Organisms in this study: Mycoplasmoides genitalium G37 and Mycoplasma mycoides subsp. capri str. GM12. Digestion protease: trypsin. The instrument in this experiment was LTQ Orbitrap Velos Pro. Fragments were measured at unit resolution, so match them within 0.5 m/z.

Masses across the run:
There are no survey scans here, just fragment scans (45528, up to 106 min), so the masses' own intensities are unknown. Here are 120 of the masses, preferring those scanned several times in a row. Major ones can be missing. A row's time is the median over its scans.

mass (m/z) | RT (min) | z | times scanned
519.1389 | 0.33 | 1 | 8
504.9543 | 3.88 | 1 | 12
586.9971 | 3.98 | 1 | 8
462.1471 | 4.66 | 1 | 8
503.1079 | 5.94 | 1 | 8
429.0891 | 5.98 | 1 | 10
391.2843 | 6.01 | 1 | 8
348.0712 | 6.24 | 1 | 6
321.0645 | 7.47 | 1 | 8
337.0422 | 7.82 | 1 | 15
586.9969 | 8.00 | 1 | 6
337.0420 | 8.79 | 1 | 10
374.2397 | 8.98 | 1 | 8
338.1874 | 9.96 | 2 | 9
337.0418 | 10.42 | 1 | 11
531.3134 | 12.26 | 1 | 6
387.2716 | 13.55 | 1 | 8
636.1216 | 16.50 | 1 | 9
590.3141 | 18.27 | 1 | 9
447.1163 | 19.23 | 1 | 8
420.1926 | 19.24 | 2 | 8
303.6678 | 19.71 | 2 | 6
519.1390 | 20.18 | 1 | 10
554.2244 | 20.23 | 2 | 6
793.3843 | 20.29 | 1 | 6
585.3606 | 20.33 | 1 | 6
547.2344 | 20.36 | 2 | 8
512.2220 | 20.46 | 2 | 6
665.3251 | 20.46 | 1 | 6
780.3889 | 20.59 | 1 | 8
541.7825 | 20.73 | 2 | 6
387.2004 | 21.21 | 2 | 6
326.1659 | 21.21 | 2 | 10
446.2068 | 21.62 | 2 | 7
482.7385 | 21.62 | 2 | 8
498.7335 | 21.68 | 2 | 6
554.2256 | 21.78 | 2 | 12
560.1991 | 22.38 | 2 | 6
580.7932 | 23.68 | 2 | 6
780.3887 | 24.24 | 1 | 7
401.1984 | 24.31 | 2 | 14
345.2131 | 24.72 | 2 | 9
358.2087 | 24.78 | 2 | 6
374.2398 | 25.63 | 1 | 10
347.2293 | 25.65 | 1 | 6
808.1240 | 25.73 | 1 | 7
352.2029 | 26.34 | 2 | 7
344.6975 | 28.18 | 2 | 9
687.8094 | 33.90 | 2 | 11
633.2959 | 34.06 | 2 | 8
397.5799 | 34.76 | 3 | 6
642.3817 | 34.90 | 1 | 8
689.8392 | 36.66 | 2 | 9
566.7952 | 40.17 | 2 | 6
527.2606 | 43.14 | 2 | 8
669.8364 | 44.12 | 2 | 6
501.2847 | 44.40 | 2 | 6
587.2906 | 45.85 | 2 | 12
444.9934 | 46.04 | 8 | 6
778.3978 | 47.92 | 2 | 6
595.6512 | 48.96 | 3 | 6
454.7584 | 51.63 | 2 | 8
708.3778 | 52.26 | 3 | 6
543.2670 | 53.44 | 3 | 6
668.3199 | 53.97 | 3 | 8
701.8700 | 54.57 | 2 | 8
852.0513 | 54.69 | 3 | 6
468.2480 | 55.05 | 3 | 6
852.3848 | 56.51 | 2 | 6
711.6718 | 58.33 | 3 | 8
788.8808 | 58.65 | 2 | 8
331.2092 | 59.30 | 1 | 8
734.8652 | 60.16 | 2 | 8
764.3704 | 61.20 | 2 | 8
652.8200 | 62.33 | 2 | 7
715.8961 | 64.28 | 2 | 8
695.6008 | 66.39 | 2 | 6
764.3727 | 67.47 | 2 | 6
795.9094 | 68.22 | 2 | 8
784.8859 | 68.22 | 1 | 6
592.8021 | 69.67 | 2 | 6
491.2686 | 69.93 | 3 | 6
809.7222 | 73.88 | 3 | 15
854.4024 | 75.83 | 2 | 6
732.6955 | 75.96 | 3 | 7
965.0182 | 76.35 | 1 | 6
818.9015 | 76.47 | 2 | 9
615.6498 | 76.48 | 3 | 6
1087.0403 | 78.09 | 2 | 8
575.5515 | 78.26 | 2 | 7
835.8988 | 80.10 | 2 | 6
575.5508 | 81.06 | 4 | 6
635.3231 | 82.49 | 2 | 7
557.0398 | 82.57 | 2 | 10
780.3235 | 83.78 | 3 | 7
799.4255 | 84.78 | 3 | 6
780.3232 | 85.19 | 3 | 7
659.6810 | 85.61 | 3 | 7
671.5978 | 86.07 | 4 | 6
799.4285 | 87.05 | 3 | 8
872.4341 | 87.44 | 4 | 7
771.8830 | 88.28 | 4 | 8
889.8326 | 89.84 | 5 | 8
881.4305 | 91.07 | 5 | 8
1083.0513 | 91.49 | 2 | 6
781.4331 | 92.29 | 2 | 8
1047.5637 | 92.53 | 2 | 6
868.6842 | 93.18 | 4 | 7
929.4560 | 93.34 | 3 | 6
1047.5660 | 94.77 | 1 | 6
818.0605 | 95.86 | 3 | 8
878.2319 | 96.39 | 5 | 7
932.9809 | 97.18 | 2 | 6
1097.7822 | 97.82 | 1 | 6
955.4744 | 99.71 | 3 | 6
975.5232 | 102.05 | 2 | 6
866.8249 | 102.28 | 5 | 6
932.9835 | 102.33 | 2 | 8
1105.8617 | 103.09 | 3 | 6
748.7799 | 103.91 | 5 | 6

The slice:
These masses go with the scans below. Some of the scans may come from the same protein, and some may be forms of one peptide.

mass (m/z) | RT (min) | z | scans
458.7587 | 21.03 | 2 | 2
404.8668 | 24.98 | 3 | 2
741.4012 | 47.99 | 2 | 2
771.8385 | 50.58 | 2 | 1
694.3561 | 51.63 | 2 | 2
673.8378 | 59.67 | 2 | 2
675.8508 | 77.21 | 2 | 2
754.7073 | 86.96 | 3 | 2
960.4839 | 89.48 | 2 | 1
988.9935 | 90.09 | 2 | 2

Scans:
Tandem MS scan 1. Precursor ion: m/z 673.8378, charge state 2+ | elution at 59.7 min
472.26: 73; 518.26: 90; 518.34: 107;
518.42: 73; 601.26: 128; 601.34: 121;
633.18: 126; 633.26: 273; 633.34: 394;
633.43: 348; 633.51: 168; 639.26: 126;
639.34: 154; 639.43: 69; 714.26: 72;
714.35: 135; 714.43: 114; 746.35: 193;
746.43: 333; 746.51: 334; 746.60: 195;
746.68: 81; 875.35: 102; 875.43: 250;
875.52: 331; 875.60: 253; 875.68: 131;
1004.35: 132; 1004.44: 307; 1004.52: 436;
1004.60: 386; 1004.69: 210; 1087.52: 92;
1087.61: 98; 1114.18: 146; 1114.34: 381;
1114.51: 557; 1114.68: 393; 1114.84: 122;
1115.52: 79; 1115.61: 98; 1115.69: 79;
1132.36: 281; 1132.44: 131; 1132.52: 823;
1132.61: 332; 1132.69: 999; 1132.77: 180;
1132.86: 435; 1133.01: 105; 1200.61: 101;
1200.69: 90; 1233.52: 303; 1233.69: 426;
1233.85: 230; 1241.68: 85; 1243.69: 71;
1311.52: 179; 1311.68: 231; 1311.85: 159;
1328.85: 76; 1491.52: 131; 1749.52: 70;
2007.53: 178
Putative peptide: ITQEEIDEELK
Posterior probability: 99%
Alternative assignments: n/a
Protein: Trigger factor (tig, Q6MTF5, Mycoplasma mycoides)
Peak identities:
* 472.26 = b_4+
* 518.34 = y_4+
* 601.26 = b_5+
* 633.34 = y_5+
* 714.35 = b_6+
* 746.51 = y_6+
* 875.52 = y_7+
* 1004.52 = y_8+
* 1087.61 = b_9+
* 1132.69 = y_9+
* 1200.61 = b_10+
* 1233.69 = y_10+

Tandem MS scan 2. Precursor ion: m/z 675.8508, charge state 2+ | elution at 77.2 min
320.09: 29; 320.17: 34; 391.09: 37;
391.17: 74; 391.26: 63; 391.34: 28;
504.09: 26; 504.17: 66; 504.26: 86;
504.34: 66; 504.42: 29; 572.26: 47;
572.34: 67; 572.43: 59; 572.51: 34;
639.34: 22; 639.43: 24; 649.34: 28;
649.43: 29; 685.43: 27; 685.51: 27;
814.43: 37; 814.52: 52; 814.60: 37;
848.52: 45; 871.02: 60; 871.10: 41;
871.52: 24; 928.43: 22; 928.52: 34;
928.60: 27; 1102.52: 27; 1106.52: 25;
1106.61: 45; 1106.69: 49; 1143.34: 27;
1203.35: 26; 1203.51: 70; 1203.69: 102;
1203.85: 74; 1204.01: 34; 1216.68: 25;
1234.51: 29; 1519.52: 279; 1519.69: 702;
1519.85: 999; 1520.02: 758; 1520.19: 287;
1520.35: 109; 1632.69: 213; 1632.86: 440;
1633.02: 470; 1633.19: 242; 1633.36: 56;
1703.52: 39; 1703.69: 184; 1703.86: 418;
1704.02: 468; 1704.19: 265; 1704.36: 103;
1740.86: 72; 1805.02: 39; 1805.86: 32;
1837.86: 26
Putative peptide: FPEEYIPSLAGK
Posterior probability: 90%
Alternative assignments: n/a
Protein: Trigger factor (tig, Q6MTF5, Mycoplasma mycoides)
Peak identities:
* 572.34 = y_6+
* 685.43 = y_7+
* 1106.69 = y_10+
* 1203.69 = y_11+

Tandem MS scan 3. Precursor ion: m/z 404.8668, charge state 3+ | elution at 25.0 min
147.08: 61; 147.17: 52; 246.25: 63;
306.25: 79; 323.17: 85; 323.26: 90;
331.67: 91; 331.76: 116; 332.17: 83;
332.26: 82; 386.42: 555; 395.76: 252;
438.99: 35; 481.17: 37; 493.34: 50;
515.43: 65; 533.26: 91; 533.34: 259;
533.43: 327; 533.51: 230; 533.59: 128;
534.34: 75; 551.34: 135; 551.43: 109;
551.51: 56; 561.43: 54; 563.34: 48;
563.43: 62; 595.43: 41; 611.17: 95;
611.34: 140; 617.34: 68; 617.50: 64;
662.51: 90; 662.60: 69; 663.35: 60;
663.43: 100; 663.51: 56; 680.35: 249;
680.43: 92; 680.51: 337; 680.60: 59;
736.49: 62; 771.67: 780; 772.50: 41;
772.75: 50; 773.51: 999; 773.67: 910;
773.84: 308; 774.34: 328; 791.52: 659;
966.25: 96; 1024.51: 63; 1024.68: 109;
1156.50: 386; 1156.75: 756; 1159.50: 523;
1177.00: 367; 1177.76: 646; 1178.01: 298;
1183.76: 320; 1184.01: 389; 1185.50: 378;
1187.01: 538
Putative peptide: unknown

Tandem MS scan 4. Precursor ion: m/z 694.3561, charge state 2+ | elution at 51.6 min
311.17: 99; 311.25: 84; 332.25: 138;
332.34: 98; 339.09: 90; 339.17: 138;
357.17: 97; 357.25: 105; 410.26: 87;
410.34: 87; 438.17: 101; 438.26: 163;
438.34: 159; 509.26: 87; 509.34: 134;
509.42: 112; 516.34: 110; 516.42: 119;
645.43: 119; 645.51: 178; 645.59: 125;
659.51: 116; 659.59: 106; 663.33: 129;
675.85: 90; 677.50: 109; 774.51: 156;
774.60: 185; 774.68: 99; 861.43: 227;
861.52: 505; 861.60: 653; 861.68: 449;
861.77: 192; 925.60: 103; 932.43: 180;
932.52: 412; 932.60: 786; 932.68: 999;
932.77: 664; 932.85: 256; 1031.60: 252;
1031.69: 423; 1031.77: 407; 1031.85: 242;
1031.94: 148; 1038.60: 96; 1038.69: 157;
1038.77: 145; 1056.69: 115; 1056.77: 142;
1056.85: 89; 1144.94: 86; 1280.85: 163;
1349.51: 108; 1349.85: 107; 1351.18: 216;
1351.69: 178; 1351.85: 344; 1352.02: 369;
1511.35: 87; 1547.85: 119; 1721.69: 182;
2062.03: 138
Putative peptide: ENIVASEEAINAK
Posterior probability: 90%
Alternative assignments: n/a
Protein: Trigger factor (tig, Q6MTF5, Mycoplasma mycoides)
Peak identities:
* 332.25 = y_3+
* 339.17 = b_3-H2O+
* 357.25 = b_3+
* 438.26 = b_4-H2O+
* 509.34 = b_5-H2O+
* 516.42 = y_5+
* 645.51 = y_6+
* 774.60 = y_7+
* 861.60 = y_8+
* 925.60 = b_9-H2O+
* 932.68 = y_9+
* 1031.69 = y_10+
* 1038.69 = b_10-H2O+
* 1056.77 = b_10+
* 1144.94 = y_11+

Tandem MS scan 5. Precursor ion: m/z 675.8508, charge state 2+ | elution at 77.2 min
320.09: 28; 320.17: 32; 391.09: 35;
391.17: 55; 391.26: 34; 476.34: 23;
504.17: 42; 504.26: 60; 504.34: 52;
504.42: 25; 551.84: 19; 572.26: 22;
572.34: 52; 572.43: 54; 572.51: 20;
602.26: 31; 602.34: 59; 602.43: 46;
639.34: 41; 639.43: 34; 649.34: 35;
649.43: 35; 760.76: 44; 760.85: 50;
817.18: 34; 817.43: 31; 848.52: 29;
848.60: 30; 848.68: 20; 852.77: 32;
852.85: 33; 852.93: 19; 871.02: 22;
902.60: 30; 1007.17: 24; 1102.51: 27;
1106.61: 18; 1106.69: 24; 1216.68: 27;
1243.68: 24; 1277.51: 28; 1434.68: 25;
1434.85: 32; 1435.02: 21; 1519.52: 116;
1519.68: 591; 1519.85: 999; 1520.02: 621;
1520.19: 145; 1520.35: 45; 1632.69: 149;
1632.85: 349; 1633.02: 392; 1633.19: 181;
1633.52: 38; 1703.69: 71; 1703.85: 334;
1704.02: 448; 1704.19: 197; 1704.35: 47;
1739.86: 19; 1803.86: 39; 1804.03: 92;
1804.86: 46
Putative peptide: FPEEYIPSLAGK
Posterior probability: 90%
Alternative assignments: n/a
Protein: Trigger factor (tig, Q6MTF5, Mycoplasma mycoides)
Peak identities:
* 572.43 = y_6+
* 602.34 = y_11++
* 848.60 = y_8+
* 1106.69 = y_10+

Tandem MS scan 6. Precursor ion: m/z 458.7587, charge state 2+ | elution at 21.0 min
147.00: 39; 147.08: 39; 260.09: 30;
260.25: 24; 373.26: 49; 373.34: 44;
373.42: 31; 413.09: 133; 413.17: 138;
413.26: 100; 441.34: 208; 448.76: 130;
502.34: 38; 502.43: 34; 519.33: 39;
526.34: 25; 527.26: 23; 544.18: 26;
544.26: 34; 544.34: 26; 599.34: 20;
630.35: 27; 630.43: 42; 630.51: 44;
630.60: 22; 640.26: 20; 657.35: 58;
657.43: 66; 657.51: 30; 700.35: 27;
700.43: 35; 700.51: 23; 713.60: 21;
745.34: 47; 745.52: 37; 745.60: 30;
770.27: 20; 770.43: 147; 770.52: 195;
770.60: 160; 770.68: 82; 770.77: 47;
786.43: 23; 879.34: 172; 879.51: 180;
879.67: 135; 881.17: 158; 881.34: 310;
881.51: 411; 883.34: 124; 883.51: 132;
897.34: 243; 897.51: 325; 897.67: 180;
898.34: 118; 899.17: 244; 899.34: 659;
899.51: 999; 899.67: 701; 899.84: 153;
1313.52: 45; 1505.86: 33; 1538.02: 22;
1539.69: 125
Putative peptide: NGDKEILK
Posterior probability: 90%
Alternative assignments: n/a
Protein: Uncharacterized protein (TS59_1040, A0AAE2JTM9, Mycoplasma mycoides)
Peak identities:
* 147.08 = y_1+
* 260.09 = y_2+
* 373.34 = y_3+
* 502.34 = y_4+
* 526.34 = b_5-H2O+
* 544.26 = b_5+
* 630.51 = y_5+
* 640.26 = b_6-NH3+
* 657.43 = b_6+
* 745.34 = y_6+
* 770.52 = b_7+

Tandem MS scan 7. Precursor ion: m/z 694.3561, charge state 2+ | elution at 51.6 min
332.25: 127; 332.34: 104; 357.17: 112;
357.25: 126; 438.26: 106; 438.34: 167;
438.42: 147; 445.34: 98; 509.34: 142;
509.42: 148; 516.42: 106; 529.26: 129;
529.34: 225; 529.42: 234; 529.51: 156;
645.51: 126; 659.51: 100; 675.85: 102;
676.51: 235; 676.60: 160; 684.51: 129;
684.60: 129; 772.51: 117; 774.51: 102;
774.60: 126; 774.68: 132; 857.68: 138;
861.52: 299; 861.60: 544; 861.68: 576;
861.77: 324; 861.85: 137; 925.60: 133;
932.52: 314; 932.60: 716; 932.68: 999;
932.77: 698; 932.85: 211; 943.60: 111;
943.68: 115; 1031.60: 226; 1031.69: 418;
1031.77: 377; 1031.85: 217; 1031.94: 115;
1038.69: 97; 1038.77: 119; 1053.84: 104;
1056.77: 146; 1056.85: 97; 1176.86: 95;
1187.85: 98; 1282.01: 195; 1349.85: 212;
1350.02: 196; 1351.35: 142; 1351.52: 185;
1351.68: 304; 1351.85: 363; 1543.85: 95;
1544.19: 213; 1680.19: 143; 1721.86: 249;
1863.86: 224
The same precursor as scan 4 and at about the same time. Recurring here: scan 4's b_10+, y_3+, y_5+, y_6+, y_7+, y_8+, y_9+ and y_10+.
Putative peptide: ENIVASEEAINAK
Posterior probability: 90%
Alternative assignments: n/a
Protein: Trigger factor (tig, Q6MTF5, Mycoplasma mycoides)
Peak identities:
* 332.25 = y_3+
* 357.25 = b_3+
* 438.34 = b_4-H2O+
* 445.34 = y_4+
* 509.42 = b_5-H2O+
* 516.42 = y_5+
* 645.51 = y_6+
* 774.68 = y_7+
* 861.68 = y_8+
* 925.60 = b_9-H2O+
* 932.68 = y_9+
* 943.68 = b_9+
* 1031.69 = y_10+
* 1038.77 = b_10-H2O+
* 1056.77 = b_10+

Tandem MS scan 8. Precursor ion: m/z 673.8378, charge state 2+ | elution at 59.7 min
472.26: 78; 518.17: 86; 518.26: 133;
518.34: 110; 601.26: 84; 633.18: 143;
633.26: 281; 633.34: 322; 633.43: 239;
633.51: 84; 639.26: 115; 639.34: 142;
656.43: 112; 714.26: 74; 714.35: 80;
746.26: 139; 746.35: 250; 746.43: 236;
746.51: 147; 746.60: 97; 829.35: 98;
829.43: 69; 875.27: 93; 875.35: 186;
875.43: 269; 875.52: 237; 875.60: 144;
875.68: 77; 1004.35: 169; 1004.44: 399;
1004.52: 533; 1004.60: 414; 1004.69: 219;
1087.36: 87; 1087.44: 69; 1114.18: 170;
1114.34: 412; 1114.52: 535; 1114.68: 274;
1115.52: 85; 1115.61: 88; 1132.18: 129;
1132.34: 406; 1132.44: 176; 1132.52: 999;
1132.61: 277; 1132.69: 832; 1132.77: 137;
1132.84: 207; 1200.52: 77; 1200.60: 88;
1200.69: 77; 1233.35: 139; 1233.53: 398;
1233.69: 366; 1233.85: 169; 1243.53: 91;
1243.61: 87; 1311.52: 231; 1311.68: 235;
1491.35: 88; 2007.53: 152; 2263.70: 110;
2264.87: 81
The same precursor as scan 1 and at about the same time. The peaks in common include that scan's b_10+, y_4+, y_5+, y_6+, y_7+, y_8+, y_9+ and y_10+.
Putative peptide: ITQEEIDEELK
Posterior probability: 99%
Alternative assignments: n/a
Protein: Trigger factor (tig, Q6MTF5, Mycoplasma mycoides)
Peak identities:
* 472.26 = b_4+
* 518.26 = y_4+
* 601.26 = b_5+
* 633.34 = y_5+
* 714.35 = b_6+
* 746.35 = y_6+
* 829.35 = b_7+
* 875.43 = y_7+
* 1004.52 = y_8+
* 1087.36 = b_9+
* 1132.52 = y_9+
* 1200.60 = b_10+
* 1233.53 = y_10+

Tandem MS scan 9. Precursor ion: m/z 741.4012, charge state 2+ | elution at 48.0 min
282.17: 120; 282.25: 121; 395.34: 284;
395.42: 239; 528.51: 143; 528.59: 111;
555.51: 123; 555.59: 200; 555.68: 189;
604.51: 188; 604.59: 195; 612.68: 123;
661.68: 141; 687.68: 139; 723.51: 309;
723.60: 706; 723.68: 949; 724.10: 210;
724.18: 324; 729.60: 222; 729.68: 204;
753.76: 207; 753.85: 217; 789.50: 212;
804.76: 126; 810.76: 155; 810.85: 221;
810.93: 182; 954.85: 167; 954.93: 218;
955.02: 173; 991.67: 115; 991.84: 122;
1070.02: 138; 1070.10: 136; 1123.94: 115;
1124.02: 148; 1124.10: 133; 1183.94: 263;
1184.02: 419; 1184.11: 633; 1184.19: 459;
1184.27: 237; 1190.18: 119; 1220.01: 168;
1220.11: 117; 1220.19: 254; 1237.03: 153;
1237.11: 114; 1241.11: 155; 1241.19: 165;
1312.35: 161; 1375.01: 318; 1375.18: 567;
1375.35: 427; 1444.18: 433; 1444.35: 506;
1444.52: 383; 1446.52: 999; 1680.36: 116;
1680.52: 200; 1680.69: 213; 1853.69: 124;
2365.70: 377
Putative peptide: (+57.02)-IQNDNSPTPVIVK
Posterior probability: 35%
Alternative assignments: anything else (65%)
Protein: Trigger factor (tig, Q6MTF5, Mycoplasma mycoides), if the peptide is right
Peak identities:
* 395.34 = b_3-H2O+
* 528.51 = b_4+
* 555.59 = y_5+
* 729.60 = b_6+
* 753.85 = y_7+
* 954.93 = y_9+
* 1070.02 = y_10+
* 1124.02 = b_10+
* 1184.11 = y_11+
* 1220.01 = b_11-NH3+
* 1237.03 = b_11+

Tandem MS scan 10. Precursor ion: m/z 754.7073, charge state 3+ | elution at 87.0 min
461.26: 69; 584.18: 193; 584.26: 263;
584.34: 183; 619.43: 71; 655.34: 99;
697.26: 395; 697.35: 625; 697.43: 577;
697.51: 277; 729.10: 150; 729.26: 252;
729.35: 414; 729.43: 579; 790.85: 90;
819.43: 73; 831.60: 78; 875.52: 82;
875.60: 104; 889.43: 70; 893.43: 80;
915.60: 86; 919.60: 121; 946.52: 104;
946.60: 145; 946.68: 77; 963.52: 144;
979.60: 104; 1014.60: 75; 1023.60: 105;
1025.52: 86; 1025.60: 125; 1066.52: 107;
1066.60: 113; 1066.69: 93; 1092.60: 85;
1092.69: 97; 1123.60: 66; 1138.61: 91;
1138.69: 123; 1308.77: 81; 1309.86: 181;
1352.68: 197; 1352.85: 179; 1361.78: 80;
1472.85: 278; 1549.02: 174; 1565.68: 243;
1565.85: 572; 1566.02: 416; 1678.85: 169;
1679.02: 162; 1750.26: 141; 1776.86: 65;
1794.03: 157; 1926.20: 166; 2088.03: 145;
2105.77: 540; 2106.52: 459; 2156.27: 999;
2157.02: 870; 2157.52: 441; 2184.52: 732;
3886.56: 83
Putative peptide: KPVVEVNQEDVDNVIDMYR
Posterior probability: 99%
Alternative assignments: n/a
Protein: Trigger factor (tig, Q6MTF5, Mycoplasma mycoides)
Peak identities:
* 584.26 = y_4+
* 619.43 = b_11++
* 697.35 = y_5+
* 889.43 = b_16-NH3++
* 893.43 = y_7-NH3+
* 1023.60 = b_9+
* 1025.60 = y_8+
* 1138.69 = b_10+
* 1352.68 = b_12+
* 1565.85 = b_14+
* 1678.85 = b_15+
* 1776.86 = b_16-NH3+
* 1794.03 = b_16+
* 2088.03 = b_18+

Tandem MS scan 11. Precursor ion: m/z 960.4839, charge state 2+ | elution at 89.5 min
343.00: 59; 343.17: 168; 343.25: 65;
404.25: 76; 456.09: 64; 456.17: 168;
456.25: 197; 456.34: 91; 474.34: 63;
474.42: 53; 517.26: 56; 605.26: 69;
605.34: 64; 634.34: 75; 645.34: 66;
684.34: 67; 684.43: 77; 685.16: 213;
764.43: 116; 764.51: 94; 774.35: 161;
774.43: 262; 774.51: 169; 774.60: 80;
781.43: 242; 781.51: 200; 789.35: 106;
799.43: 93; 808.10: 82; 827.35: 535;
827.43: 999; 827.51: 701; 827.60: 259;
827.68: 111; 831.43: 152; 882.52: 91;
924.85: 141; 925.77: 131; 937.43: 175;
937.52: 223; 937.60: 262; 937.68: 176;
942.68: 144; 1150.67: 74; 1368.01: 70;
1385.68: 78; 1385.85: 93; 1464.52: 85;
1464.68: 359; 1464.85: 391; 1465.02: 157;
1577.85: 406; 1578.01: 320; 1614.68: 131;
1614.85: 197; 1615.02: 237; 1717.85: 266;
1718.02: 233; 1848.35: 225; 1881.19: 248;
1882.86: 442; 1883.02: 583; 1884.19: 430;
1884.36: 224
Putative peptide: DLNLPDITTYEQLEQK
Posterior probability: 99%
Alternative assignments: n/a
Protein: Trigger factor (tig, Q6MTF5, Mycoplasma mycoides)
Peak identities:
* 343.17 = b_3+
* 404.25 = y_3+
* 456.25 = b_4+
* 517.26 = y_4+
* 645.34 = y_5+
* 684.43 = y_11++
* 764.43 = b_7-NH3+
* 774.43 = y_6+
* 781.43 = b_7+
* 789.35 = y_13++
* 882.52 = b_8+
* 937.60 = y_7+
* 1385.68 = b_12-H2O+
* 1464.85 = y_12+
* 1577.85 = y_13+

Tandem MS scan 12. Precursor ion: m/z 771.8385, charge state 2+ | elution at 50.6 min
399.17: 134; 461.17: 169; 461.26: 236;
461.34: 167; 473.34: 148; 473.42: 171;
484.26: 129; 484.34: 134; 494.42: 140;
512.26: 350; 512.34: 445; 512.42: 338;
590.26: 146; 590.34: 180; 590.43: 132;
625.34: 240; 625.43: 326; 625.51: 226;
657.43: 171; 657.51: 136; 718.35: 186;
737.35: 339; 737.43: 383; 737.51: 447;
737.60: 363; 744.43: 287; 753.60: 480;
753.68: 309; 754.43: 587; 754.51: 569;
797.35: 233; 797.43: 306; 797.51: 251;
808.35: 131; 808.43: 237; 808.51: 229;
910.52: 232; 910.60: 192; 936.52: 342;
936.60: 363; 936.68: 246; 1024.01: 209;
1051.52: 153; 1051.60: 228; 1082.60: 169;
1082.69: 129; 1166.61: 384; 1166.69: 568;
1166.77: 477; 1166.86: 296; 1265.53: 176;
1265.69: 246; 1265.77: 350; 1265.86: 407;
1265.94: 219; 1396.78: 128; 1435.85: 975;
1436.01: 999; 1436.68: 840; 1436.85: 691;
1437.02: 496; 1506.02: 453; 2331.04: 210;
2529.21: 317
Putative peptide: (+57.02)-GYVDDQAFEGGEAK
Posterior probability: 30%
Alternative assignments: anything else (70%)
Protein: Trigger factor (tig, Q6MTF5, Mycoplasma mycoides), if the peptide is right
Peak identities:
* 461.26 = y_5+
* 590.34 = y_6+
* 718.35 = b_6-NH3+
* 737.51 = y_7+
* 808.43 = y_8+
* 936.60 = y_9+
* 1051.60 = y_10+
* 1082.60 = b_9+
* 1166.69 = y_11+
* 1265.86 = y_12+
* 1396.78 = b_13+

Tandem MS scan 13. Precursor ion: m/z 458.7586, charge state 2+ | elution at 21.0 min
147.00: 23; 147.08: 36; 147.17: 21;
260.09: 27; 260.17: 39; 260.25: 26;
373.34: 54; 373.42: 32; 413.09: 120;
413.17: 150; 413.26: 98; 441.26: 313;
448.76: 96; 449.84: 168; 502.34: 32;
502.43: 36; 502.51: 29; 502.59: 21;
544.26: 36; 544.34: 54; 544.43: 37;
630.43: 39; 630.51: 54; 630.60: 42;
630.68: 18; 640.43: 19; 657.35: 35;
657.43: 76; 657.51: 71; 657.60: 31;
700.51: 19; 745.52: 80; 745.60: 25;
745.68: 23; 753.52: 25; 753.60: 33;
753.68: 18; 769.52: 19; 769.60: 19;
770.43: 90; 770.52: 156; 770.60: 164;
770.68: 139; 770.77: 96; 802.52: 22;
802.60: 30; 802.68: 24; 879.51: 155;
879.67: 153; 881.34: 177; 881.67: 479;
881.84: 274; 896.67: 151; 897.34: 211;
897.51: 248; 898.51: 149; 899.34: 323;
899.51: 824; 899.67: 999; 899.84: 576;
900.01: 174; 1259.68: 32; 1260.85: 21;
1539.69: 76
The same precursor as scan 6 and at about the same time. Shared peaks include that scan's b_6+, b_7+, y_1+, y_2+, y_3+, y_4+, y_5+ and y_6+.
Putative peptide: NGDKEILK
Posterior probability: 90%
Alternative assignments: n/a
Protein: Uncharacterized protein (TS59_1040, A0AAE2JTM9, Mycoplasma mycoides)
Peak identities:
* 147.08 = y_1+
* 260.17 = y_2+
* 373.42 = y_3+
* 449.84 = p-H2O++
* 502.43 = y_4+
* 544.34 = b_5+
* 630.51 = y_5+
* 640.43 = b_6-NH3+
* 657.43 = b_6+
* 745.52 = y_6+
* 753.60 = b_7-NH3+
* 770.60 = b_7+
* 802.60 = y_7+

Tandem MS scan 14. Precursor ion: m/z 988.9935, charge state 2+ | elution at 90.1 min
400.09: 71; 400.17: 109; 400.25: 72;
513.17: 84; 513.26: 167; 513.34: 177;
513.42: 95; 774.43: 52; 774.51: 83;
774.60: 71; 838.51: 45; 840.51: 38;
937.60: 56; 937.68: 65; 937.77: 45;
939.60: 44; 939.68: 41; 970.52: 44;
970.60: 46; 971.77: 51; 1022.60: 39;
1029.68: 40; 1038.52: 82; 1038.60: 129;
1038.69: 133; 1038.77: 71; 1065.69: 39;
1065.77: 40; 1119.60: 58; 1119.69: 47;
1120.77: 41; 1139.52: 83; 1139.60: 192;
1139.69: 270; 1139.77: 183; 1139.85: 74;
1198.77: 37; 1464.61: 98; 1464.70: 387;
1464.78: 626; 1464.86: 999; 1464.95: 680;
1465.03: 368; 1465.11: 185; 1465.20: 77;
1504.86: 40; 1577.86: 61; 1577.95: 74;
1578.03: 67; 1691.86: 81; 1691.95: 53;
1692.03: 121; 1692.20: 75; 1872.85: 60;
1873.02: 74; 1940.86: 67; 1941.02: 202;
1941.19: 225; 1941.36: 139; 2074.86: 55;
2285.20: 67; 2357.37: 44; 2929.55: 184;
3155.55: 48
Putative peptide: (+57.02)-DLNLPDITTYEQLEQK
Posterior probability: 40%
Alternative assignments: anything else (60%)
Protein: Trigger factor (tig, Q6MTF5, Mycoplasma mycoides), if the peptide is right
Peak identities:
* 400.17 = b_3+
* 513.34 = b_4+
* 774.51 = y_6+
* 838.51 = b_7+
* 937.68 = y_7+
* 939.60 = b_8+
* 1022.60 = b_9-H2O+
* 1038.69 = y_8+
* 1139.69 = y_9+
* 1464.86 = y_12+
* 1577.95 = y_13+
* 1692.03 = y_14+

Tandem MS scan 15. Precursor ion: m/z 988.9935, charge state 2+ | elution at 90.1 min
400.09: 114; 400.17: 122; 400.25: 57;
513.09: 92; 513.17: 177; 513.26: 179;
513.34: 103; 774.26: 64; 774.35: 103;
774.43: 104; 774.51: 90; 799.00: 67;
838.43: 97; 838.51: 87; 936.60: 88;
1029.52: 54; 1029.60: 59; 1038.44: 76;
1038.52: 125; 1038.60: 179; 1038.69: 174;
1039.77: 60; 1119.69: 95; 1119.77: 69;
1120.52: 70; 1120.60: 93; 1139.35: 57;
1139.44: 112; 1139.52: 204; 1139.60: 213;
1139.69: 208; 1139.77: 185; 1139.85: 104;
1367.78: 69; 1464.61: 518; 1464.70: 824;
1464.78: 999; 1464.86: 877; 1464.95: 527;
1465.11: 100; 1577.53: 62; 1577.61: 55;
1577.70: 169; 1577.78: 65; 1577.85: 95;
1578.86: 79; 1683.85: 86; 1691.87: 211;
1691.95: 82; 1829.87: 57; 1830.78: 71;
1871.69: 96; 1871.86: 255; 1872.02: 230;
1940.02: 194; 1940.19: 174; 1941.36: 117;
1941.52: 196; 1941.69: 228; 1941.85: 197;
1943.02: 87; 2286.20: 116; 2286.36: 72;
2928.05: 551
Putative peptide: (+57.02)-DLNLPDITTYEQLEQK
Posterior probability: 40%
Alternative assignments: anything else (60%)
Protein: Trigger factor (tig, Q6MTF5, Mycoplasma mycoides), if the peptide is right
Peak identities:
* 400.17 = b_3+
* 513.26 = b_4+
* 774.43 = y_6+
* 838.43 = b_7+
* 1038.60 = y_8+
* 1139.60 = y_9+
* 1367.78 = y_11+
* 1464.78 = y_12+
* 1577.70 = y_13+
* 1691.87 = y_14+
* 1830.78 = b_15+

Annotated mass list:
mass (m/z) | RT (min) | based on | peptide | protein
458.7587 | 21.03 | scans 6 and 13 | NGDKEILK | Uncharacterized protein (A0AAE2JTM9)
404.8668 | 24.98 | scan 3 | no label | -
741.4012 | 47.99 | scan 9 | (+57.02)-IQNDNSPTPVIVK (only a guess) | tig, if the peptide is right
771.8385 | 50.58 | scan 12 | (+57.02)-GYVDDQAFEGGEAK (only a guess) | tig, if the peptide is right
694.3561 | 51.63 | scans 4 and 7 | ENIVASEEAINAK | tig
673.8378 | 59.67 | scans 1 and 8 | ITQEEIDEELK | tig
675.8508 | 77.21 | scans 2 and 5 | FPEEYIPSLAGK | tig
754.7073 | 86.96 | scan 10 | KPVVEVNQEDVDNVIDMYR | tig
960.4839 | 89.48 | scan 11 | DLNLPDITTYEQLEQK | tig
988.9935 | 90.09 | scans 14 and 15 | (+57.02)-DLNLPDITTYEQLEQK (only a guess) | tig, if the peptide is right

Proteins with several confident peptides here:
- Scans 1, 2, 4, 5, 7, 8, 10 and 11: 5 peptides of Trigger factor (tig, Q6MTF5, Mycoplasma mycoides). These scans cover residues 130-148, 222-233, 259-274, 343-353 and 373-385 of its 428 residues. Scans 9, 12, 14 and 15 may belong here too.